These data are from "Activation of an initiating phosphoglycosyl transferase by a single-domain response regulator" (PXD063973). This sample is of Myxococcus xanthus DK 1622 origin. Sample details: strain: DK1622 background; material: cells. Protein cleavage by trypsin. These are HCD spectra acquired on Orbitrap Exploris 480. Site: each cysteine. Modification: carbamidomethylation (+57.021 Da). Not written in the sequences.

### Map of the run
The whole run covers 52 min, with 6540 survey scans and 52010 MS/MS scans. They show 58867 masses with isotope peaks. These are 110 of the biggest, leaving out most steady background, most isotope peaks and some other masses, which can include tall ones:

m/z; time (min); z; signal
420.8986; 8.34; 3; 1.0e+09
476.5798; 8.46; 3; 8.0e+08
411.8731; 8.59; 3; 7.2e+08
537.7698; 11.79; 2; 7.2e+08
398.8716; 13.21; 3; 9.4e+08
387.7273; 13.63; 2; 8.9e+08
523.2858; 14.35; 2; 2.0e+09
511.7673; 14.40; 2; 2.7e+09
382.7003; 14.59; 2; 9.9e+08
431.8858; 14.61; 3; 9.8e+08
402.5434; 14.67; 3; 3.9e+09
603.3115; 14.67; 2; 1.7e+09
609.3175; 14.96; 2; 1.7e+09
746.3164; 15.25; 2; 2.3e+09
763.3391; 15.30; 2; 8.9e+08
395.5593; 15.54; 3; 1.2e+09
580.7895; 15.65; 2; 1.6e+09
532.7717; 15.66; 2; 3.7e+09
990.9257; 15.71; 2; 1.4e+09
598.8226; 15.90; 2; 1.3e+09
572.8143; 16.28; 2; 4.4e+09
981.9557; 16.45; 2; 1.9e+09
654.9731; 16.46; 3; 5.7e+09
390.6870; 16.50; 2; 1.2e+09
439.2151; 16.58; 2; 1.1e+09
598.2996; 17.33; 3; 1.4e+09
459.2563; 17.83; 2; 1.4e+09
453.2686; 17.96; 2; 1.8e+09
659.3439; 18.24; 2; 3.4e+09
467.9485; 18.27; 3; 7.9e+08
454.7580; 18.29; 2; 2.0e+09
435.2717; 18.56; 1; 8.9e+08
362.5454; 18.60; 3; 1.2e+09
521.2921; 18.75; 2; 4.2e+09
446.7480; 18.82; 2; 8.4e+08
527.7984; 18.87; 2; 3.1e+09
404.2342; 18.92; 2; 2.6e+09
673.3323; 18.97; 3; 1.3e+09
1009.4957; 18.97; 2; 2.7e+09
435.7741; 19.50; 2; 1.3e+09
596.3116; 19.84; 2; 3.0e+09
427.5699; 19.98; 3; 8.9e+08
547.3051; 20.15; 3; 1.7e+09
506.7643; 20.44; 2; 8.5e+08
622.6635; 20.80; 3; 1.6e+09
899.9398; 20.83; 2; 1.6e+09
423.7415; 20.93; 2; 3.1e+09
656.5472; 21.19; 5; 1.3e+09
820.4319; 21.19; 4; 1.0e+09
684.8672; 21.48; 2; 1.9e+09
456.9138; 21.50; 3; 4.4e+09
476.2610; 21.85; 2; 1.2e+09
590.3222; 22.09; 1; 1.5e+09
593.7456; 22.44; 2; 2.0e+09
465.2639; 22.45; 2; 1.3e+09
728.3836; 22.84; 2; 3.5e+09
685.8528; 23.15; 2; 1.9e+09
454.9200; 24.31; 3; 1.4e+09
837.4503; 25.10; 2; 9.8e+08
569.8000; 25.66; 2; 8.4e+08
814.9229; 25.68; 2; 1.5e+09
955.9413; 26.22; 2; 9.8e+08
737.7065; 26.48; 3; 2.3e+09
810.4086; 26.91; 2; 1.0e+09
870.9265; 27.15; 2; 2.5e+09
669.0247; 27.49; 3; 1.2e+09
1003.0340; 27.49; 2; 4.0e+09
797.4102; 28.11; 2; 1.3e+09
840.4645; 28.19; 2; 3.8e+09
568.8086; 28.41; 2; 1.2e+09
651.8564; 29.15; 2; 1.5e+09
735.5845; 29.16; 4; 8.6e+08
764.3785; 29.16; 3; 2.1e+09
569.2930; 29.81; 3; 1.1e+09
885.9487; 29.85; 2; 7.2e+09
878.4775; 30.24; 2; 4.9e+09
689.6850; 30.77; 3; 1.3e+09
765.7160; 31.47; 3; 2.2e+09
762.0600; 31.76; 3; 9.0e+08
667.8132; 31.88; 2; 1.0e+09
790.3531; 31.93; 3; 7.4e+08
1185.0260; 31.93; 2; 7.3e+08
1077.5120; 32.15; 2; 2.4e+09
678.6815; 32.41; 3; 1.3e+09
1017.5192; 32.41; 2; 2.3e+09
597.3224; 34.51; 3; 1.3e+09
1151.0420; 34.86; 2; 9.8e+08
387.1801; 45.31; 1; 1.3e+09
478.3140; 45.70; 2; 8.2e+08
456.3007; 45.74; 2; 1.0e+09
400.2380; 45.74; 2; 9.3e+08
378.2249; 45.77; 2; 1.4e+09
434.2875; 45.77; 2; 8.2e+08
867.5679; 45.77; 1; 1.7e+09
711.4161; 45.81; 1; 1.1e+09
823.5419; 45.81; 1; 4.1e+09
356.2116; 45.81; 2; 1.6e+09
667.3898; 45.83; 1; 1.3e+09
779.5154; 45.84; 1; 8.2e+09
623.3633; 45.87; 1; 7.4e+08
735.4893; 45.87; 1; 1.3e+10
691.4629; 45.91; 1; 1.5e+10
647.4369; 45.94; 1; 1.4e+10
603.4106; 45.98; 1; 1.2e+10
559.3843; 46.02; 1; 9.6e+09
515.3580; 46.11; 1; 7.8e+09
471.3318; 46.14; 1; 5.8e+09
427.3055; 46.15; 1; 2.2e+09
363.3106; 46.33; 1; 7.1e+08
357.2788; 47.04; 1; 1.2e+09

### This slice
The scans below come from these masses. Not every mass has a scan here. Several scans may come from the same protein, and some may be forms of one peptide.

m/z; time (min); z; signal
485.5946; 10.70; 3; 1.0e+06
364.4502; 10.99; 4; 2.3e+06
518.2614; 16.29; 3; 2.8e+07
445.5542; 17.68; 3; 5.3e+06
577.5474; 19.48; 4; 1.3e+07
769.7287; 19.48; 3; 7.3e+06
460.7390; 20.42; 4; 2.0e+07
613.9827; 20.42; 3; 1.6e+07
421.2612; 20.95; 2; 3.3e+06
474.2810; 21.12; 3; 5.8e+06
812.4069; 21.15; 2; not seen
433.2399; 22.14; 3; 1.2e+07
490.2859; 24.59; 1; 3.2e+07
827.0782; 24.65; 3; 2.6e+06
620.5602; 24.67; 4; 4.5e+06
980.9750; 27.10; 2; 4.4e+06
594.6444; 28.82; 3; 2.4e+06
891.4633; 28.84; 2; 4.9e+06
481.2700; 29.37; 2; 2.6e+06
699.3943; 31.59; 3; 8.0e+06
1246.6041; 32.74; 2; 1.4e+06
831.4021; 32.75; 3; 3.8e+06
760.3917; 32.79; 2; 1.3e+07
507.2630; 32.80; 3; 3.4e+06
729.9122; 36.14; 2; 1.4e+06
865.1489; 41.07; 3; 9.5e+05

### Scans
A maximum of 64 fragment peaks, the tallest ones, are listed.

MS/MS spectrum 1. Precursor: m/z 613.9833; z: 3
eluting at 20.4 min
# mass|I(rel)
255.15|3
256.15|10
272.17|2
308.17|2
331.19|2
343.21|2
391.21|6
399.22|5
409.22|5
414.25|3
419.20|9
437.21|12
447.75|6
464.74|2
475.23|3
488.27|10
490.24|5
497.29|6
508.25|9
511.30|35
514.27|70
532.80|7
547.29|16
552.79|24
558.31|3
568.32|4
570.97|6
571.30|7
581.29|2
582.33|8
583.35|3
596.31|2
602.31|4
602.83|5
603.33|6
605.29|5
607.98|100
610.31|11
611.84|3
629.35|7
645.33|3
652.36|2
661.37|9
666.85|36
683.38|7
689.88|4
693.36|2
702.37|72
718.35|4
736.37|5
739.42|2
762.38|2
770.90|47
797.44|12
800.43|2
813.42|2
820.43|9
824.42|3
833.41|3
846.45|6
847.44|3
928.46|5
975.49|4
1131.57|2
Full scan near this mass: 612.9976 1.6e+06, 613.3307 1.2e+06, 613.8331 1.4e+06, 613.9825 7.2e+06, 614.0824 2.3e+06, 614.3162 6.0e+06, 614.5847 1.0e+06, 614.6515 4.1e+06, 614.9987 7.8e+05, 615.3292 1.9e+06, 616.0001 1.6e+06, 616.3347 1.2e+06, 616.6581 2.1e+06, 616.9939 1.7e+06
Assignments:
661.37 y5
331.19 y5²⁺
488.27 y8²⁺ +ASR
552.79 y9²⁺ +E
610.31 y10²⁺ +D
666.85 y11²⁺ +L
702.37 y12²⁺ +A
770.90 y13²⁺ +H
514.27 y13³⁺
820.43 y14²⁺ +V
570.97 y15³⁺ +A
437.21 b4
508.25 b5 +A
736.37 b7 +LD
833.41 b15²⁺
547.29 y4-NH3
693.36 y12-H2O²⁺
762.38 y13-NH3²⁺
847.44 y15-NH3²⁺
419.20 b4-H2O
490.24 b5-H2O
718.35 b7-H2O
581.29 b11-H2O²⁺
824.42 b15-H2O²⁺
409.22 a4
607.98 parent-H2O³⁺
308.17 internal-AVH
571.30 y15³⁺ M+1
Assignment: EAVHALDEASRPFIER
Estimated probability: 0.99
Protein: Chaperone protein HscA homolog (hscA, Q1D2G2)

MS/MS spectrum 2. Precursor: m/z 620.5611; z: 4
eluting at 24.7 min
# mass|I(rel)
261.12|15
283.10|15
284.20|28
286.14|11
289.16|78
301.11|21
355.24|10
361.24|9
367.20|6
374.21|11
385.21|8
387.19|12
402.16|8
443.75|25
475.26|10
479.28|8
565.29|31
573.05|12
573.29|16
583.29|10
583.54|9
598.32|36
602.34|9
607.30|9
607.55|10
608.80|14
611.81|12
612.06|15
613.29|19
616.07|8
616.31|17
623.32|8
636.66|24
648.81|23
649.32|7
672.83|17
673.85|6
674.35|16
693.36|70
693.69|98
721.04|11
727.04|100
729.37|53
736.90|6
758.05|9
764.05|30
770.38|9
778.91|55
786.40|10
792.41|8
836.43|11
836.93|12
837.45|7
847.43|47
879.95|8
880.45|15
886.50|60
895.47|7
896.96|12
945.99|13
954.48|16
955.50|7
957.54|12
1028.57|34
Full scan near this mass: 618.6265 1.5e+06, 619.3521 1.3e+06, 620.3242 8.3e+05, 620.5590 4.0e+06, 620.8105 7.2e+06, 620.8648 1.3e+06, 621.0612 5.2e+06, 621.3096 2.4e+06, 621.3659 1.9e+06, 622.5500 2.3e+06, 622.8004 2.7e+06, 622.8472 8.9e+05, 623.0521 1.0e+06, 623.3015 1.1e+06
Assignments:
289.16 y2 +NR
608.80 y10²⁺
672.83 y11²⁺ +Q
729.37 y12²⁺ +L
778.91 y13²⁺ +V
847.43 y14²⁺ +H
565.29 y14³⁺
896.96 y15²⁺ +V
598.32 y15³⁺
954.48 y16²⁺ +D
636.66 y16³⁺
674.35 y17³⁺ +L
693.36 y18³⁺ +G
727.04 y19³⁺ +T
301.11 b3 +DGQ
402.16 b4 +T
283.10 b3-H2O
616.31 parent-NH3⁴⁺
286.14 internal-GLD
387.19 internal-TGLD
693.69 y18³⁺ M+1
Assignment: DGQTGLDVHVLQGERELVEDNR
Estimated probability: 0.99
Protein: Chaperone protein HscA homolog (hscA, Q1D2G2)

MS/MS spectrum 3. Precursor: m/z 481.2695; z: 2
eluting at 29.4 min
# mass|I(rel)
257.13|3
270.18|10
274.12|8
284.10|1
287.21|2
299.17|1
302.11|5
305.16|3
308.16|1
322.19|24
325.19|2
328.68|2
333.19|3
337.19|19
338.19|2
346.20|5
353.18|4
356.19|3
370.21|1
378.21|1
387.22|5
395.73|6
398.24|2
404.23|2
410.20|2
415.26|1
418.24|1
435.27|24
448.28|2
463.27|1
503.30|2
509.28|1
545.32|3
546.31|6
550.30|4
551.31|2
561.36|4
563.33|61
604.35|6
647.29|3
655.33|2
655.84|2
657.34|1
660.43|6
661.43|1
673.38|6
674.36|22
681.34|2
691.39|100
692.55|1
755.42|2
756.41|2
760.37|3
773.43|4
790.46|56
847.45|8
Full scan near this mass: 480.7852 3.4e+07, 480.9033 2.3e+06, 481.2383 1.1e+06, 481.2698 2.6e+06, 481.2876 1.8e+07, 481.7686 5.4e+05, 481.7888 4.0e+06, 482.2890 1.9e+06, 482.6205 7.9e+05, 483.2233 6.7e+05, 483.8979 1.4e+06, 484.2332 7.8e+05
Assignments:
448.28 y4
561.36 y5 +L
660.43 y6 +V
302.11 b2 +DW
284.10 b2-H2O
274.12 a2
Assignment: DWVLTLSK
Estimated probability: 0.90
Protein: Universal stress family protein (MXAN_7164, Q1CWE6)
Probable second peptide in the scan: GLVQQLFR, charge 2, m/z 480.78; its peaks: b3 270.18, y2 322.19, b4 398.24, y3 435.27, y4 563.33, y5 691.39, y6 790.46

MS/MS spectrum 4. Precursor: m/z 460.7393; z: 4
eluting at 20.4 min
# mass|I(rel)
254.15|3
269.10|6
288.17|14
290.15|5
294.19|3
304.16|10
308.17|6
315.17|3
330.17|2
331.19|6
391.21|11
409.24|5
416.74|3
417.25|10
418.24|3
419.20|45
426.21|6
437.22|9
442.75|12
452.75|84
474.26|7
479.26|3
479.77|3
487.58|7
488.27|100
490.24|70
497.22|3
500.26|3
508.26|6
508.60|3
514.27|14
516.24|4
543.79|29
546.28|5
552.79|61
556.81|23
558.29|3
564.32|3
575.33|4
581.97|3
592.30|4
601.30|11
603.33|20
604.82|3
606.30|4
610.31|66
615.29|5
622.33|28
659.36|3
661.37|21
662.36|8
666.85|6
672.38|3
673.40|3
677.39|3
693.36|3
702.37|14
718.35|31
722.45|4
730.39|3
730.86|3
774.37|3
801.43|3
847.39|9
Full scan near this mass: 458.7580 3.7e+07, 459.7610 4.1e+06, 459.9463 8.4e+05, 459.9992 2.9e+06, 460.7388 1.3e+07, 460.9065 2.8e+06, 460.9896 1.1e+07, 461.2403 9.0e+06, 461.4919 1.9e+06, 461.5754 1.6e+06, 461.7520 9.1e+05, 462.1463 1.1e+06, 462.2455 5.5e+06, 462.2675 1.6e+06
The same neutral mass as scan 1, in a different charge state and at about the same time. Shared peaks include that scan's y5, y5²⁺, y8²⁺, y9²⁺, y10²⁺, y11²⁺, y12²⁺ and y13³⁺.
Assignments:
304.16 y2 +ER
417.25 y3 +I
564.32 y4 +F
661.37 y5 +P
331.19 y5²⁺
409.24 y6²⁺ +R
452.75 y7²⁺ +S
488.27 y8²⁺ +A
552.79 y9²⁺ +E
610.31 y10²⁺ +D
666.85 y11²⁺ +L
702.37 y12²⁺ +A
514.27 y13³⁺ +H
437.22 b4
508.26 b5 +A
426.21 b12³⁺
479.26 y8-H2O²⁺
543.79 y9-H2O²⁺
601.30 y10-H2O²⁺
693.36 y12-H2O²⁺
419.20 b4-H2O
490.24 b5-H2O
603.33 b6-H2O
718.35 b7-H2O
847.39 b8-H2O
308.17 internal-AVH
Assignment: EAVHALDEASRPFIER
Estimated probability: 0.99
Protein: Chaperone protein HscA homolog (hscA, Q1D2G2)

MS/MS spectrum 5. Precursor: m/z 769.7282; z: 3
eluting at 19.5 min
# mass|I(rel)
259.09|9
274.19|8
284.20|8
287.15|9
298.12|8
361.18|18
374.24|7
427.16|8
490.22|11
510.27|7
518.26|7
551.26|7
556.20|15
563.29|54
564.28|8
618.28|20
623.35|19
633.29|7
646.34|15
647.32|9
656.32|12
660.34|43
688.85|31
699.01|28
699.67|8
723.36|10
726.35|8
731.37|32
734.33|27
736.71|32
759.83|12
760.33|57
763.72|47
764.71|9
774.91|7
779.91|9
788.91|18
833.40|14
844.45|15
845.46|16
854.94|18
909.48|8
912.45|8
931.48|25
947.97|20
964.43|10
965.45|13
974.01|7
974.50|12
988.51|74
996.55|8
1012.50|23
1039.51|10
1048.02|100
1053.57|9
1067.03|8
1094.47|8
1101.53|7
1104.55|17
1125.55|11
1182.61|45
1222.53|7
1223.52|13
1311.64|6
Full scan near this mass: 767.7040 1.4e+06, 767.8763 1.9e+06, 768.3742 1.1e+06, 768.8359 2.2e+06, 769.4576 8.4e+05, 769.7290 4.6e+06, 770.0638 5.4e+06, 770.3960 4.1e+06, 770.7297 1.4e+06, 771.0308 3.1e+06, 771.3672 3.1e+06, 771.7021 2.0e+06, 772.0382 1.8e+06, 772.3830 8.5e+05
Assignments:
361.18 y3 +GER
490.22 y4 +E
618.28 y5 +Q
731.37 y6 +L
844.45 y7 +L
931.48 y8 +S
988.51 y9 +G
563.29 y10²⁺ +H
1311.64 y12 +GE
656.32 y12²⁺
854.94 y15²⁺ +RQL
912.45 y16²⁺ +D
947.97 y17²⁺ +A
1012.50 y18²⁺ +E
1048.02 y19²⁺ +A
699.01 y19³⁺
1104.55 y20²⁺ +L
736.71 y20³⁺
284.20 b3 +VLA
996.55 b9
1053.57 b10 +G
1182.61 b11 +E
660.34 b12²⁺ +H
688.85 b13²⁺ +G
788.91 b15²⁺ +SL
845.46 b16²⁺ +L
909.48 b17²⁺ +Q
974.01 b18²⁺ +E
1067.03 b20²⁺ +GE
647.32 y12-H2O²⁺
1039.51 y19-NH3²⁺
723.36 b14-H2O²⁺
779.91 b15-H2O²⁺
763.72 parent-H2O³⁺
974.50 b18²⁺ M+1
Assignment: VLAEADRQLGEHGSLLQEGER
Estimated probability: 0.99
Protein: Chaperone protein HscA homolog (hscA, Q1D2G2)

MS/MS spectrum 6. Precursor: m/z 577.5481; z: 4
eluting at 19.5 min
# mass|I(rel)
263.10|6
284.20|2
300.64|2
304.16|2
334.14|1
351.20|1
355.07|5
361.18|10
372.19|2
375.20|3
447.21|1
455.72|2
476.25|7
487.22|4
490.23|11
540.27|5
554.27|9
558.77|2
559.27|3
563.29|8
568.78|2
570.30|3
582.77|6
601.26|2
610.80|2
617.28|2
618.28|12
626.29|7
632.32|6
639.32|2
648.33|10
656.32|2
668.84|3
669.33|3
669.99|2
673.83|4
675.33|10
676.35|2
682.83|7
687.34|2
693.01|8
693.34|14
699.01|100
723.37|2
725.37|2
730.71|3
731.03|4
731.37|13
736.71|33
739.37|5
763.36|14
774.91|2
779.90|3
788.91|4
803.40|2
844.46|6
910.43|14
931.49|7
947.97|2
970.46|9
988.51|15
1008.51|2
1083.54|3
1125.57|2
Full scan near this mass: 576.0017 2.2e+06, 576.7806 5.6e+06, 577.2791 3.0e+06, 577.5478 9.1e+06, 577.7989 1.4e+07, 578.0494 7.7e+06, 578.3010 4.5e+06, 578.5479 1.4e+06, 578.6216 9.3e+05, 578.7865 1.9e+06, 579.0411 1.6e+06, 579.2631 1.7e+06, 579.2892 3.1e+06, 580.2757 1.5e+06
Same neutral mass as scan 5, in a different charge state and at about the same time. Shared peaks include scan 5's y7, y8, y9, y10²⁺, y12²⁺, y17²⁺, y19³⁺ and y20³⁺.
Assignments:
304.16 y2 +ER
361.18 y3 +G
490.23 y4 +E
618.28 y5 +Q
731.37 y6 +L
844.46 y7 +L
931.49 y8 +S
988.51 y9 +G
1125.57 y10 +H
563.29 y10²⁺
656.32 y12²⁺ +GE
570.30 y15³⁺ +RQL
947.97 y17²⁺ +AD
632.32 y17³⁺
675.33 y18³⁺ +E
699.01 y19³⁺ +A
736.71 y20³⁺ +L
284.20 b3 +VLA
788.91 b15²⁺
601.26 y5-NH3
300.64 y5-H2O²⁺
723.37 b14-H2O²⁺
779.90 b15-H2O²⁺
Assignment: VLAEADRQLGEHGSLLQEGER
Estimated probability: 0.99
Protein: Chaperone protein HscA homolog (hscA, Q1D2G2)

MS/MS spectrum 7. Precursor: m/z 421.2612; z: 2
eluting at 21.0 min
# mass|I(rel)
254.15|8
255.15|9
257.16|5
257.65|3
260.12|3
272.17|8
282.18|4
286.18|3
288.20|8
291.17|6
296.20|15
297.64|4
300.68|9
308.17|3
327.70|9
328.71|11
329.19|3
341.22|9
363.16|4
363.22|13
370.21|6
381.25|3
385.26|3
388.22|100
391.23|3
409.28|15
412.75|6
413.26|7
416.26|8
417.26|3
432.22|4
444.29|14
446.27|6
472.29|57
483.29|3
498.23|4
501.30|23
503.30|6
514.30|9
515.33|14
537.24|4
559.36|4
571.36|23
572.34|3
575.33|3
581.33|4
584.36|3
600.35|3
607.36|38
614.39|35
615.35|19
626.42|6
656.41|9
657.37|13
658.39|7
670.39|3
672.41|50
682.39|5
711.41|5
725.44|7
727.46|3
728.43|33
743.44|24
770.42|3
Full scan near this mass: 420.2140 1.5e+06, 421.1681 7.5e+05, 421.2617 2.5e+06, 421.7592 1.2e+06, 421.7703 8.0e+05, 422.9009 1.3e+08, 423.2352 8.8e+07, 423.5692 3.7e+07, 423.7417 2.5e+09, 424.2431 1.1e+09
Assignments:
291.17 y3 +GSK
388.22 y4 +P
501.30 y5 +I
614.39 y6 +I
728.43 y7 +N
341.22 b3 +LNI
370.21 y4-H2O
483.29 y5-H2O
711.41 y7-NH3
412.75 parent-NH3²⁺
Assignment: LNIIPGSK
Estimated probability: 0.99
Protein: Universal stress family protein (MXAN_7164, Q1CWE6)

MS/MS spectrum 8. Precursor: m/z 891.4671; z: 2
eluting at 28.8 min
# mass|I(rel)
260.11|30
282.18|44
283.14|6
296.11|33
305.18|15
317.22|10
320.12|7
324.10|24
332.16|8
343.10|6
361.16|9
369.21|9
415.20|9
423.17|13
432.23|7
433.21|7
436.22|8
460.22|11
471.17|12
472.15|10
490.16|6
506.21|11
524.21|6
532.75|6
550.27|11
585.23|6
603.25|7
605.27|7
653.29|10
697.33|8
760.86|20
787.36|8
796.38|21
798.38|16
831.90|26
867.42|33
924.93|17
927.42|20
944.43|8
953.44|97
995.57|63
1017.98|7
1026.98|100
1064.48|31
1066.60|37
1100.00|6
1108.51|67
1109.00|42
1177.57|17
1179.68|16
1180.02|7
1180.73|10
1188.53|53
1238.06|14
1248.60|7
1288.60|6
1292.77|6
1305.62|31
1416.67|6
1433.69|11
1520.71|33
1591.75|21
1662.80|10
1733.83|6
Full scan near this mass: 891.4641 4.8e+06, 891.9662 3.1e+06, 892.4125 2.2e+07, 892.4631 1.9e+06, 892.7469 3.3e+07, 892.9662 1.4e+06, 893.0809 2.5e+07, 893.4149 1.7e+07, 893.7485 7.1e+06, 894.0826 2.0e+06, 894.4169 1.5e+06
Assignments:
995.57 y10
1066.60 y11 +A
1179.68 y12 +L
1292.77 y13 +L
490.16 b4
603.25 b5 +L
787.36 b7 +LA
472.15 b4-H2O
585.23 b5-H2O
Assignment: ECAELLAPLAQGGTPVR
Estimated probability: 0.90
Protein: Universal stress family protein (MXAN_7164, Q1CWE6)

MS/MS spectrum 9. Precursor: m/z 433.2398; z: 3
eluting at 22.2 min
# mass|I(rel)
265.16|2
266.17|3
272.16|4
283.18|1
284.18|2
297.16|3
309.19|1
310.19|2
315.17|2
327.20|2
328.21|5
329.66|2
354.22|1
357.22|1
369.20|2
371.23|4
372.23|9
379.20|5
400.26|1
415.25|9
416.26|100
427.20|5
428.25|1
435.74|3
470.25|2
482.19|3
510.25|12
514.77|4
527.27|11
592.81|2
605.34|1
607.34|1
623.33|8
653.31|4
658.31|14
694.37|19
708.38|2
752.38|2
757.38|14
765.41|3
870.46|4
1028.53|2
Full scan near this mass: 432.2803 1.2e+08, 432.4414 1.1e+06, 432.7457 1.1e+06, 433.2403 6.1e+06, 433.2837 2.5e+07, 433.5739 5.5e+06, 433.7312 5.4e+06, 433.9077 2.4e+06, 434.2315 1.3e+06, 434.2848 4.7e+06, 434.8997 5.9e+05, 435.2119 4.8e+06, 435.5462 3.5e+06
Assignments:
369.20 y3 +HGR
470.25 y4 +T
527.27 y5 +G
658.31 y6 +M
329.66 y6²⁺
757.38 y7 +V
870.46 y8 +I
435.74 y8²⁺
1028.53 y10 +SA
514.77 y10²⁺
592.81 y12²⁺ +GV
357.22 b4
428.25 b5 +A
510.25 y5-NH3
400.26 a5
272.16 internal-SAI
315.17 internal-GVSA
371.23 internal-VSAI
Assignment: LGVSAIVMGTHGR
Estimated probability: 0.99
Protein: Universal stress family protein (MXAN_7164, Q1CWE6)

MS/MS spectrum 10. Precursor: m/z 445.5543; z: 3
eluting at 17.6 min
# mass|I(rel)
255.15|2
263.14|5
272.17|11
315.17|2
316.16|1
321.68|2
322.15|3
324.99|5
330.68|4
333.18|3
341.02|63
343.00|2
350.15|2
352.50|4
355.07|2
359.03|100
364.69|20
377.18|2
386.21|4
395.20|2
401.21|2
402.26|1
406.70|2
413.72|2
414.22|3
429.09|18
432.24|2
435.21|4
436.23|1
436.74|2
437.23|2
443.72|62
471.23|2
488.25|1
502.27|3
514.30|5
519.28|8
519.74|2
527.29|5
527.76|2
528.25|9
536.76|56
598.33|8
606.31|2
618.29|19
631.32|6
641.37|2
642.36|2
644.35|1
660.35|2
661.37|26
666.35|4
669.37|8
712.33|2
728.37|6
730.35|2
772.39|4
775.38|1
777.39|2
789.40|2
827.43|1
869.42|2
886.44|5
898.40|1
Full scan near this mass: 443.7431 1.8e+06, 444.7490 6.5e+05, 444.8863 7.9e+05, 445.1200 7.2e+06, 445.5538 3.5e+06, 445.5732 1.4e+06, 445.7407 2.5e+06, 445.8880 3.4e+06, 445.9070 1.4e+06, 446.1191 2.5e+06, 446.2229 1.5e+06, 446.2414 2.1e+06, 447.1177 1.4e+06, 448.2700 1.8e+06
Assignments:
402.26 y3 +ARR
660.35 y5 +EE
330.68 y5²⁺
395.20 y6²⁺ +E
886.44 y7 +P
443.72 y7²⁺
536.76 y8²⁺ +W
618.29 y9²⁺ +Y
263.14 b2 +VY
869.42 y7-NH3
435.21 y7-NH3²⁺
527.76 y8-H2O²⁺
528.25 y8-NH3²⁺
712.33 internal-PEEEAR
Assignment: VYWPEEEARR
Estimated probability: 0.99
Protein: Universal stress family protein (MXAN_7164, Q1CWE6)

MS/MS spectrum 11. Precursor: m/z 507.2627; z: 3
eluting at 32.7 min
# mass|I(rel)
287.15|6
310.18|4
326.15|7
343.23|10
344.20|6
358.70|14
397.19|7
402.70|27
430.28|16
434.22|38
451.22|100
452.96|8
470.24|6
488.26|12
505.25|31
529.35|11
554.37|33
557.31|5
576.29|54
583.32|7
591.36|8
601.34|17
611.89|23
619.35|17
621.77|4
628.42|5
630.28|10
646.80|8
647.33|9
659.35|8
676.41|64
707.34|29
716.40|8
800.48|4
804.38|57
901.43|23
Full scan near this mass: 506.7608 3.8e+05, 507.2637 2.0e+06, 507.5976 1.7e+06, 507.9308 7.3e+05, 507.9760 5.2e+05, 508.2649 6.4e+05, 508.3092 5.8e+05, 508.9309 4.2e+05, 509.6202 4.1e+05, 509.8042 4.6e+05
Assignments:
434.22 y4
505.25 y5 +A
576.29 y6 +A
707.34 y7 +M
804.38 y8 +P
402.70 y8²⁺
901.43 y9 +P
451.22 y9²⁺
619.35 b6
716.40 b7 +P
344.20 b3-H2O
488.26 b5-H2O
601.34 b6-H2O
326.15 internal-PPM
397.19 internal-PPMA
Assignment: FTLSGIPPMAAGMAR
Estimated probability: 0.90
Protein: Chaperone protein HscA homolog (hscA, Q1D2G2)

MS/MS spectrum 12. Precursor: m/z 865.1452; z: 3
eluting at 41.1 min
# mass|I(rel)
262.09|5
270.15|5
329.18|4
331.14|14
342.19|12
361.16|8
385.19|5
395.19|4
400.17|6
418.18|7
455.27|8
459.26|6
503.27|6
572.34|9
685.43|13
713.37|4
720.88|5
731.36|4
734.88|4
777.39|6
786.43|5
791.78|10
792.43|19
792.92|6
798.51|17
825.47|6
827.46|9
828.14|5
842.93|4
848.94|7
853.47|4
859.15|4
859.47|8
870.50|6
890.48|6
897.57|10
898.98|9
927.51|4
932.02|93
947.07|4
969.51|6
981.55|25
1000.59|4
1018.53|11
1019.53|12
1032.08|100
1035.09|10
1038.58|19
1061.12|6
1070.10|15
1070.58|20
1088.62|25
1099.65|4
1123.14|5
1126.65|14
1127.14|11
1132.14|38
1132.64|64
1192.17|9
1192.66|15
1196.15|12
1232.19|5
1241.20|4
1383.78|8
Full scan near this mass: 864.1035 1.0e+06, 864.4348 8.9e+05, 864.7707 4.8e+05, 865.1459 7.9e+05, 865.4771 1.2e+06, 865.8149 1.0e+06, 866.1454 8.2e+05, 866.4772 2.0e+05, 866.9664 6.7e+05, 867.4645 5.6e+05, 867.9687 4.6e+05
Assignments:
870.50 y7
1038.58 y9 +PA
720.88 y12²⁺ +MRD
932.02 y16²⁺
981.55 y17²⁺ +V
1032.08 y18²⁺ +T
1088.62 y19²⁺ +L
1132.14 y20²⁺ +S
1196.15 y21²⁺ +Q
331.14 b3 +MAQ
418.18 b4 +S
853.47 y7-NH3
1123.14 y20-H2O²⁺
400.17 b4-H2O
713.37 b7-H2O
859.15 parent-H2O³⁺
859.47 parent-NH3³⁺
329.18 internal-QSL
Assignment: MAQSLTVPLLVMRDPAPLEAWVR
Estimated probability: 0.90
Protein: Universal stress family protein (MXAN_7164, Q1CWE6)
Probable second peptide in the scan: LPMIATLNDLKEEDLVIILSQPK, charge 3, m/z 865.15; its peaks: b3 342.19, b4 455.27, y4 459.26, y5 572.34, y6 685.43, y7 798.51, b9 969.51, y12 1383.78

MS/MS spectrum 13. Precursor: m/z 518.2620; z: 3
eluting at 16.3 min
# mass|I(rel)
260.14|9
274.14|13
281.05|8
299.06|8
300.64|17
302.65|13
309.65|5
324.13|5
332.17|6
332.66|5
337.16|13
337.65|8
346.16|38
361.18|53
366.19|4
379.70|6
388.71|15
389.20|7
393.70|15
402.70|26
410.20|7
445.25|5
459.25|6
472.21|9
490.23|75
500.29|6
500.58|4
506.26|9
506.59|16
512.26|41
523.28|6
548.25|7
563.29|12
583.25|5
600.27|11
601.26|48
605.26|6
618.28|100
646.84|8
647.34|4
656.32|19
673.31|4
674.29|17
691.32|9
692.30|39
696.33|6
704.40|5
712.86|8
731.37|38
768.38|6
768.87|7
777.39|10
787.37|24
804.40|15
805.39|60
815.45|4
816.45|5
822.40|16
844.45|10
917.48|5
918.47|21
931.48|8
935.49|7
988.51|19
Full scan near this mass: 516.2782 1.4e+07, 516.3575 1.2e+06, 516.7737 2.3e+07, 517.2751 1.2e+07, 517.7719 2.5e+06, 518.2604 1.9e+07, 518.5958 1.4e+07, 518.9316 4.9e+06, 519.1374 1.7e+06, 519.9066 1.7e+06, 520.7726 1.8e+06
Against scan 5, this peptide measures about 754.40 Da lighter. Recurring here: that scan's y4, y5, y6, y7, y8, y9, y10²⁺ and y12²⁺.
Assignments:
361.18 y3 +GER
490.23 y4 +E
618.28 y5 +Q
309.65 y5²⁺
731.37 y6 +L
366.19 y6²⁺
844.45 y7 +L
931.48 y8 +S
988.51 y9 +G
563.29 y10²⁺ +H
656.32 y12²⁺ +GE
712.86 y13²⁺ +L
822.40 b8
935.49 b9 +L
472.21 y4-H2O
600.27 y5-H2O
601.26 y5-NH3
300.64 y5-H2O²⁺
410.20 b4-H2O
548.25 b5-NH3
274.14 b5-H2O²⁺
605.26 b6-NH3
302.65 b6-H2O²⁺
691.32 b7-H2O
692.30 b7-NH3
346.16 b7-H2O²⁺
804.40 b8-H2O
805.39 b8-NH3
402.70 b8-H2O²⁺
917.48 b9-H2O
918.47 b9-NH3
459.25 b9-H2O²⁺
523.28 b10-H2O²⁺
512.26 parent-H2O³⁺
324.13 internal-GEH
Assignment: QLGEHGSLLQEGER
Estimated probability: 0.99
Protein: Chaperone protein HscA homolog (hscA, Q1D2G2)

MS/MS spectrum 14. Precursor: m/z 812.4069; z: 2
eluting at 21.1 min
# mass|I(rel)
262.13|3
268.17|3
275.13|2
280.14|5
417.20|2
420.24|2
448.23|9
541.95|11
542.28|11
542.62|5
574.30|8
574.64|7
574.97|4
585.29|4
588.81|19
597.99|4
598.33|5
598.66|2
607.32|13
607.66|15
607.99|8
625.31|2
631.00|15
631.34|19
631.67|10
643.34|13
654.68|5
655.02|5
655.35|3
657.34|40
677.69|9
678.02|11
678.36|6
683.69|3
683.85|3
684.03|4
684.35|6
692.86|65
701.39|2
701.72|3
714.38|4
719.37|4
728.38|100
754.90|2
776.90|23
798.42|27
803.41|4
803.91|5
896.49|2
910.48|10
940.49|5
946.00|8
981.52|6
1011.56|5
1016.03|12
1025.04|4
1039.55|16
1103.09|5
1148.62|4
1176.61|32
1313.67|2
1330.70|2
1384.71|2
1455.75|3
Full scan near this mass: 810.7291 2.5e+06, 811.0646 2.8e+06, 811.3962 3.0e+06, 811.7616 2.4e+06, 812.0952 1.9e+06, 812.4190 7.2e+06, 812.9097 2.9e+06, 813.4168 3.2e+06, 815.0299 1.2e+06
Assignments:
701.39 y6
754.90 y14²⁺
585.29 y5-NH3
684.35 y6-NH3
1148.62 y10-NH3
803.41 parent-H2O²⁺
803.91 parent-H2O²⁺ M+1
Assignment: DGQTGLDVHVLQGER
Estimated probability: 0.60
Other possibilities: VDYAAFRSAMTHVR - 0.15; anything else - 0.25
The fragments do not clearly separate these candidates.
Protein: Chaperone protein HscA homolog (hscA, Q1D2G2), if the peptide is right

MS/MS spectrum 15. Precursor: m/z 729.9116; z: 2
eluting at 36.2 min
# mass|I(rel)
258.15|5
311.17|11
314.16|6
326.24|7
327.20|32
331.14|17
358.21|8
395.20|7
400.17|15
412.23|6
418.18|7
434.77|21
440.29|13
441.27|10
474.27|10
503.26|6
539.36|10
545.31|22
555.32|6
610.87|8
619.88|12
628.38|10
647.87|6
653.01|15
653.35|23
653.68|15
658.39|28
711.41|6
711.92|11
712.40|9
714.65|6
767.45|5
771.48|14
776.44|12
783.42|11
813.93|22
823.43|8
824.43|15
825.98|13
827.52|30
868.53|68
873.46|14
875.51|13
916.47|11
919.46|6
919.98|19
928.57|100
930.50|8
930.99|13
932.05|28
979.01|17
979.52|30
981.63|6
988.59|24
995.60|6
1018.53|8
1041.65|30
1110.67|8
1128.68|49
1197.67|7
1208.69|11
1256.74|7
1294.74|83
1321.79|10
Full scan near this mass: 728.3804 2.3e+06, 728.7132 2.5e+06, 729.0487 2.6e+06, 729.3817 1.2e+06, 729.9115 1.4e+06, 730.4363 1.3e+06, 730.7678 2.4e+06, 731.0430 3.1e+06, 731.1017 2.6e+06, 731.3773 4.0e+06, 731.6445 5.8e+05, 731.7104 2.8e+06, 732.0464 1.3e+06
Assignments:
827.52 y7
928.57 y8 +T
1041.65 y9 +L
1128.68 y10 +S
1256.74 y11 +Q
331.14 b3 +MAQ
418.18 b4 +S
1110.67 y10-H2O
619.88 y11-H2O²⁺
400.17 b4-H2O
326.24 internal-LLV
Assignment: MAQSLTVPLLVMR
Estimated probability: 0.90
Protein: Universal stress family protein (MXAN_7164, Q1CWE6)
Probable second peptide in the scan: NVILVVEKPSELPLIAEVAR, charge 3, m/z 730.43; its peaks: b3 327.20, b4 440.29, y4 474.27, y5 545.31, y6 658.39, y7 771.48, y8 868.53, b11 1208.69, y12 1294.74

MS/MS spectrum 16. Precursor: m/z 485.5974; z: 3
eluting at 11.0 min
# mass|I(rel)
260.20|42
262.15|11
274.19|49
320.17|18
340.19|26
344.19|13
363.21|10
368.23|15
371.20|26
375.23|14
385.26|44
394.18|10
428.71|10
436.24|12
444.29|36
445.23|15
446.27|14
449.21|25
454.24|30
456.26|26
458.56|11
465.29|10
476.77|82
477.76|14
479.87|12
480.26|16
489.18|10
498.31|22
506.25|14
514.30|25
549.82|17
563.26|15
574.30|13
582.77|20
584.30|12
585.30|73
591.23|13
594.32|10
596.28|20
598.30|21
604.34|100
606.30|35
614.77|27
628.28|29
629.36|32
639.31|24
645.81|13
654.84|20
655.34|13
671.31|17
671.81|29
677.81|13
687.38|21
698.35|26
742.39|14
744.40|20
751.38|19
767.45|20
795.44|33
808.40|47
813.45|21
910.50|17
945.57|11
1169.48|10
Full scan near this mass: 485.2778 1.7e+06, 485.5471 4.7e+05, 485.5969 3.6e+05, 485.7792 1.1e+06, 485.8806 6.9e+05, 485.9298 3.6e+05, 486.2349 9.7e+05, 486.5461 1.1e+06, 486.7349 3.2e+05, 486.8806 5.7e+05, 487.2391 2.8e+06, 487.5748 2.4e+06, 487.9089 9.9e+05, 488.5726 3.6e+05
Assignments:
260.20 y2 +LK
698.35 y6
498.31 b4
598.30 b10²⁺
654.84 b11²⁺ +L
Assignment: VRELMKGEDHLK
Estimated probability: 0.90
Protein: Chaperone protein HscA homolog (hscA, Q1D2G2)
Probable second peptide in the scan: RAVEEPLR, charge 2, m/z 485.28; its peaks: b4 456.26, y4 514.30, b5 585.30, b7 795.44, y7 813.45

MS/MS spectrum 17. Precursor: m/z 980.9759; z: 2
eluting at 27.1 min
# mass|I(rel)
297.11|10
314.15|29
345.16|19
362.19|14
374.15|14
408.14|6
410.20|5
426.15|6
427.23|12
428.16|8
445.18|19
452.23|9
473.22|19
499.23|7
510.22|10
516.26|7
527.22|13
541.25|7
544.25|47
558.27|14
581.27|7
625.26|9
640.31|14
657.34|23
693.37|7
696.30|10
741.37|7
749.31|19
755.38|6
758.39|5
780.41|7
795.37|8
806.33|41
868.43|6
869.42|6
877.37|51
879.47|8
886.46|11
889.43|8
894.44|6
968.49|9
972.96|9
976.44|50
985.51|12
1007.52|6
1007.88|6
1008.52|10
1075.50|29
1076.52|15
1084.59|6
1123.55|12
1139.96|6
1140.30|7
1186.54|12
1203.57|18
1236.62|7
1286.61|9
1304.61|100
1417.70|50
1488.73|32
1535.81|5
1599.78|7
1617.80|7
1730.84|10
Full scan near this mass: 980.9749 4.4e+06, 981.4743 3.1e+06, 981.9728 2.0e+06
Assignments:
297.11 y2 +DY
426.15 y3 +E
749.31 y6 +HSV
806.33 y7 +G
877.37 y8 +A
976.44 y9 +V
1075.50 y10 +V
1203.57 y11 +Q
1304.61 y12 +T
1417.70 y13 +I
1488.73 y14 +A
1730.84 y16 +NQ
345.16 b3 +VMN
473.22 b4 +Q
544.25 b5 +A
657.34 b6 +I
758.39 b7 +T
886.46 b8 +Q
985.51 b9 +V
1084.59 b10 +V
1535.81 b15
408.14 y3-H2O
1186.54 y11-NH3
1286.61 y12-H2O
1599.78 y15-NH3
527.22 b5-NH3
640.31 b6-NH3
741.37 b7-NH3
868.43 b8-H2O
869.42 b8-NH3
968.49 b9-NH3
516.26 a5
314.15 internal-NQA
374.15 internal-MNQ
445.18 internal-MNQA
Assignment: VMNQAITQVVAGHSVEDY
Estimated probability: 0.99
Protein: Chaperone protein HscA homolog (hscA, Q1D2G2)

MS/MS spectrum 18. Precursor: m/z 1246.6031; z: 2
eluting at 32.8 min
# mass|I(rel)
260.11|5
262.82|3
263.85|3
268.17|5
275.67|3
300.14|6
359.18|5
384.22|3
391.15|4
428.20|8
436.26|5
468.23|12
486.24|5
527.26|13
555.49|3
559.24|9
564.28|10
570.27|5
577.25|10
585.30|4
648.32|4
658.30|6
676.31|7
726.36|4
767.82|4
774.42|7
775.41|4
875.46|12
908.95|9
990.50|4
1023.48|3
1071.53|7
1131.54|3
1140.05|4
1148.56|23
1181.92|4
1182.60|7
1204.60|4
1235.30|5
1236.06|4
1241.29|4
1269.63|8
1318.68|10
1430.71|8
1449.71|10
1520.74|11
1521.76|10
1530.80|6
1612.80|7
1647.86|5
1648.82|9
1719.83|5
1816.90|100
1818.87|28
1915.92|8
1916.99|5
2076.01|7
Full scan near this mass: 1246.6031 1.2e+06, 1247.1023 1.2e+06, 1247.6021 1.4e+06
Assignments:
564.28 y4
774.42 y6 +PL
875.46 y7 +T
990.50 y8 +D
1148.56 y10 +GT
1318.68 y12 +AV
1449.71 y13 +M
1520.74 y14 +A
1648.82 y15 +Q
1719.83 y16 +A
1816.90 y17 +P
908.95 y17²⁺
1915.92 y18 +V
2076.01 y19 +C
577.25 b5
676.31 b6 +V
1131.54 y10-NH3
300.14 b3-H2O
559.24 b5-H2O
658.30 b6-H2O
648.32 a6
260.11 internal-VC
268.17 internal-VPA
359.18 internal-VVC
428.20 internal-CVPA
570.27 internal-PAQAMA
Assignment: MSVVCVPAQAMAVGTDTPLPEYR
Estimated probability: 0.99
Protein: Universal stress family protein (MXAN_7164, Q1CWE6)

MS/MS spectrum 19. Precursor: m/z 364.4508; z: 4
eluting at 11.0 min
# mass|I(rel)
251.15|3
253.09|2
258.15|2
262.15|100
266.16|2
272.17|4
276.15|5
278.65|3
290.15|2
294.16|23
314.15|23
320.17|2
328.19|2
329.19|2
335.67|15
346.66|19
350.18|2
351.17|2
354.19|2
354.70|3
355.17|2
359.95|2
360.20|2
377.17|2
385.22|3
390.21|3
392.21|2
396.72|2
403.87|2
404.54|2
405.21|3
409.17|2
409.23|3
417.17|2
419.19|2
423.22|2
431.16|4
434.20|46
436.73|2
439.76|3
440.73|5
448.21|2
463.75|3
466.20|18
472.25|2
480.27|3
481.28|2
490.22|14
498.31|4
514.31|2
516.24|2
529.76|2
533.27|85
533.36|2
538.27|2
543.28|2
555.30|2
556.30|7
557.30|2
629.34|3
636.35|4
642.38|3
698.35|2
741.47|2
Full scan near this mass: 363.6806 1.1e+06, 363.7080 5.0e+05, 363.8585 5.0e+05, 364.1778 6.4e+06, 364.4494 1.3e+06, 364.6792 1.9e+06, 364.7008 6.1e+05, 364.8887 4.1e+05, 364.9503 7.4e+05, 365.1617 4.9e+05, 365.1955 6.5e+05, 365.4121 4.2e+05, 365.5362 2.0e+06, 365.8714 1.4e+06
Assignments:
698.35 y6
385.22 b3 +VRE
498.31 b4 +L
629.34 b5 +M
472.25 b8²⁺ +KGE
529.76 b9²⁺ +D
405.21 y7-NH3²⁺
481.28 b4-NH3
463.75 b8-NH3²⁺
359.95 parent-H2O⁴⁺
360.20 parent-NH3⁴⁺
Assignment: VRELMKGEDHLK
Estimated probability: 0.90
Protein: Chaperone protein HscA homolog (hscA, Q1D2G2)

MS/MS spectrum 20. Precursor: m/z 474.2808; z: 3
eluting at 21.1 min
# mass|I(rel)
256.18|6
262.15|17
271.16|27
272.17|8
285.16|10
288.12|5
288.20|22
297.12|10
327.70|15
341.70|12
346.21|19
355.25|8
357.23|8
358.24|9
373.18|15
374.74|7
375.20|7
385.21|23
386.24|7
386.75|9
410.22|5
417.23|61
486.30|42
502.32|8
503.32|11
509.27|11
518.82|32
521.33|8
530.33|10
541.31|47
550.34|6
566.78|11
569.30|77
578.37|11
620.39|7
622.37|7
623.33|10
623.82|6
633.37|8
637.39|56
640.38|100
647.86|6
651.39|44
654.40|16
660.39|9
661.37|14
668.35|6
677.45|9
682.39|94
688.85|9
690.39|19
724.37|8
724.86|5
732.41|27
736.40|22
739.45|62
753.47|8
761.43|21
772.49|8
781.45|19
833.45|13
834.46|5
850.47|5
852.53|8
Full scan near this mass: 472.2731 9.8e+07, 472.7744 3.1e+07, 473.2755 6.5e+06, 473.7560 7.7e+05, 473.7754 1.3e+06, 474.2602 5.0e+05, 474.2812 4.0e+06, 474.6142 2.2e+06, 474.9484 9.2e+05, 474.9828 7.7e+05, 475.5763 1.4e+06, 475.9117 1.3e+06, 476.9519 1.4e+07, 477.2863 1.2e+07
Assignments:
385.21 y4
541.31 y5 +R
271.16 y5²⁺
640.38 y6 +V
739.45 y7 +V
852.53 y8 +L
660.39 y12²⁺
373.18 b3 +TDR
569.30 b5 +PV
285.16 b5²⁺
682.39 b6 +L
341.70 b6²⁺
781.45 b7 +V
518.82 b9²⁺ +VR
651.39 b12²⁺ +PPA
262.15 y5-H2O²⁺
622.37 y6-H2O
654.40 a6
753.47 a7
256.18 internal-VR
355.25 internal-VVR
Assignment: TDRPVLVVRPPAT
Estimated probability: 0.99
Protein: Universal stress family protein (MXAN_7164, Q1CWE6)

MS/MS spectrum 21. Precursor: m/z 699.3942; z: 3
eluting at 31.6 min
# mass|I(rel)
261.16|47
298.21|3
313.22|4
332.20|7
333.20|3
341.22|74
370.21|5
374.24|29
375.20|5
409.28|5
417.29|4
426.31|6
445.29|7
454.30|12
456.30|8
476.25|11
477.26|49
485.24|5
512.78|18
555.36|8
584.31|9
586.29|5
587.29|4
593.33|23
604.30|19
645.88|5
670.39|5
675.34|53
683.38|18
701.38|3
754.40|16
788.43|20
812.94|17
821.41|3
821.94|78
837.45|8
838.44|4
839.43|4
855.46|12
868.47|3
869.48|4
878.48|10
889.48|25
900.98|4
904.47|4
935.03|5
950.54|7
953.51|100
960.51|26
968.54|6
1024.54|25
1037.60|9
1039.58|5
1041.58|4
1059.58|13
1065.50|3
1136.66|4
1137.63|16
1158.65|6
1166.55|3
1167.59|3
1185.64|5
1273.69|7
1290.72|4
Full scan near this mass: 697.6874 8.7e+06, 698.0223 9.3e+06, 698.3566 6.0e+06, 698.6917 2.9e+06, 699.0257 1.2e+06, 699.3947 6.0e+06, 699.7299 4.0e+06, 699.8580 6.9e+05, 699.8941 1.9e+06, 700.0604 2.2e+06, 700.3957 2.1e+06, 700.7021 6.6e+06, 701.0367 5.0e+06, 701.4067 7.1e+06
Assignments:
375.20 y3 +AER
476.25 y4 +T
604.30 y5 +Q
675.34 y6 +A
788.43 y7 +L
889.48 y8 +T
960.51 y9 +A
1059.58 y10 +V
1158.65 y11 +V
1273.69 y12 +D
821.94 y16²⁺
878.48 y17²⁺ +I
935.03 y18²⁺ +I
341.22 b3 +LNI
454.30 b4 +I
1037.60 b10
1136.66 b11 +V
586.29 y5-H2O
1041.58 y10-H2O
812.94 y16-H2O²⁺
869.48 y17-H2O²⁺
645.88 b13-H2O²⁺
313.22 a3
426.31 a4
370.21 internal-PGSK
485.24 internal-PGSKD
584.31 internal-PGSKDV
Assignment: LNIIPGSKDVVATLAQTAER
Estimated probability: 0.99
Protein: Universal stress family protein (MXAN_7164, Q1CWE6)

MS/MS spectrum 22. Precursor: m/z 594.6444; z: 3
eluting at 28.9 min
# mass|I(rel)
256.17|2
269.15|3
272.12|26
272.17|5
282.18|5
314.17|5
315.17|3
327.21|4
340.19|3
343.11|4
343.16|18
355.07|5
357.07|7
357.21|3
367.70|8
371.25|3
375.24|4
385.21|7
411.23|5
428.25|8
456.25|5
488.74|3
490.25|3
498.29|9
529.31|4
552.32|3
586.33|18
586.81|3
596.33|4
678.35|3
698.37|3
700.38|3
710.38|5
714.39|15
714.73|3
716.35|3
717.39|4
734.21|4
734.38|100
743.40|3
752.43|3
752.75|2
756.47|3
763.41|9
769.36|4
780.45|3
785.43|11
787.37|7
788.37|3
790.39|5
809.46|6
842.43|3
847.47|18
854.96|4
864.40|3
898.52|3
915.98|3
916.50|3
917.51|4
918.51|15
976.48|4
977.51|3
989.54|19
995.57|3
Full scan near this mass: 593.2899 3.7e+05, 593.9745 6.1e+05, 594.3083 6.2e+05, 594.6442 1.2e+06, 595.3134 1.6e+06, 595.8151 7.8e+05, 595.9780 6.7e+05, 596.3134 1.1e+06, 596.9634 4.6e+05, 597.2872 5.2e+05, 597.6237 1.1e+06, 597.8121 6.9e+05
Assignments:
371.25 y3 +PVR
529.31 y5 +GT
586.33 y6 +G
714.39 y7 +Q
785.43 y8 +A
898.52 y9 +L
995.57 y10 +P
498.29 y10²⁺
787.37 b7
343.11 b3-H2O
769.36 b7-H2O
Assignment: ECAELLAPLAQGGTPVR
Estimated probability: 0.90
Protein: Universal stress family protein (MXAN_7164, Q1CWE6)

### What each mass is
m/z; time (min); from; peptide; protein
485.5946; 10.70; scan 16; VRELMKGEDHLK; hscA
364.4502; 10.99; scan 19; VRELMKGEDHLK; hscA
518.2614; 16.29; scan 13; QLGEHGSLLQEGER; hscA
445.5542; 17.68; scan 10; VYWPEEEARR; Universal stress family protein (Q1CWE6)
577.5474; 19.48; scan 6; VLAEADRQLGEHGSLLQEGER; hscA
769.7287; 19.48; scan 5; VLAEADRQLGEHGSLLQEGER; hscA
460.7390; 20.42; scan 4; EAVHALDEASRPFIER; hscA
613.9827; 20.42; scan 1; EAVHALDEASRPFIER; hscA
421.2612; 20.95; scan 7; LNIIPGSK; Universal stress family protein (Q1CWE6)
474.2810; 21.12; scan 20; TDRPVLVVRPPAT; Universal stress family protein (Q1CWE6)
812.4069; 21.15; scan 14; DGQTGLDVHVLQGER (uncertain); hscA, if the peptide is right
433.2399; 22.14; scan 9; LGVSAIVMGTHGR; Universal stress family protein (Q1CWE6)
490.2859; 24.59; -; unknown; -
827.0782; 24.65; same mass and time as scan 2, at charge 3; DGQTGLDVHVLQGERELVEDNR; hscA
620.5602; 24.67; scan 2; DGQTGLDVHVLQGERELVEDNR; hscA
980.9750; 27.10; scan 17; VMNQAITQVVAGHSVEDY; hscA
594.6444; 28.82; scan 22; ECAELLAPLAQGGTPVR; Universal stress family protein (Q1CWE6)
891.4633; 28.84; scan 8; ECAELLAPLAQGGTPVR; Universal stress family protein (Q1CWE6)
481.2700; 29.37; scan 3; DWVLTLSK; Universal stress family protein (Q1CWE6)
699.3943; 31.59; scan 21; LNIIPGSKDVVATLAQTAER; Universal stress family protein (Q1CWE6)
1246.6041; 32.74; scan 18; MSVVCVPAQAMAVGTDTPLPEYR; Universal stress family protein (Q1CWE6)
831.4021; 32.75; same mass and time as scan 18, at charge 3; MSVVCVPAQAMAVGTDTPLPEYR; Universal stress family protein (Q1CWE6)
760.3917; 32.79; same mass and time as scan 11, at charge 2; FTLSGIPPMAAGMAR; hscA
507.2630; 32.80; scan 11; FTLSGIPPMAAGMAR; hscA
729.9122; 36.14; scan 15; MAQSLTVPLLVMR; Universal stress family protein (Q1CWE6)
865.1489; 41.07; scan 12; MAQSLTVPLLVMRDPAPLEAWVR; Universal stress family protein (Q1CWE6)

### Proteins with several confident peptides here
- Scans 1, 2, 4, 5, 6, 11, 13, 16, 17 and 19: 7 peptides of Chaperone protein HscA homolog (hscA, Q1D2G2). These scans cover residues 427-448, 453-467, 538-558, 568-579 and 582-615 of its 615 residues. Scan 14 may belong here too.
- Scans 3, 7, 8, 9, 10, 12, 15, 18, 20, 21 and 22: 10 peptides of Universal stress family protein (MXAN_7164, Q1CWE6). These scans cover residues 130-152, 174-181, 192-201, 224-240, 292-314, 380-412 and 431-443 of its 443 residues.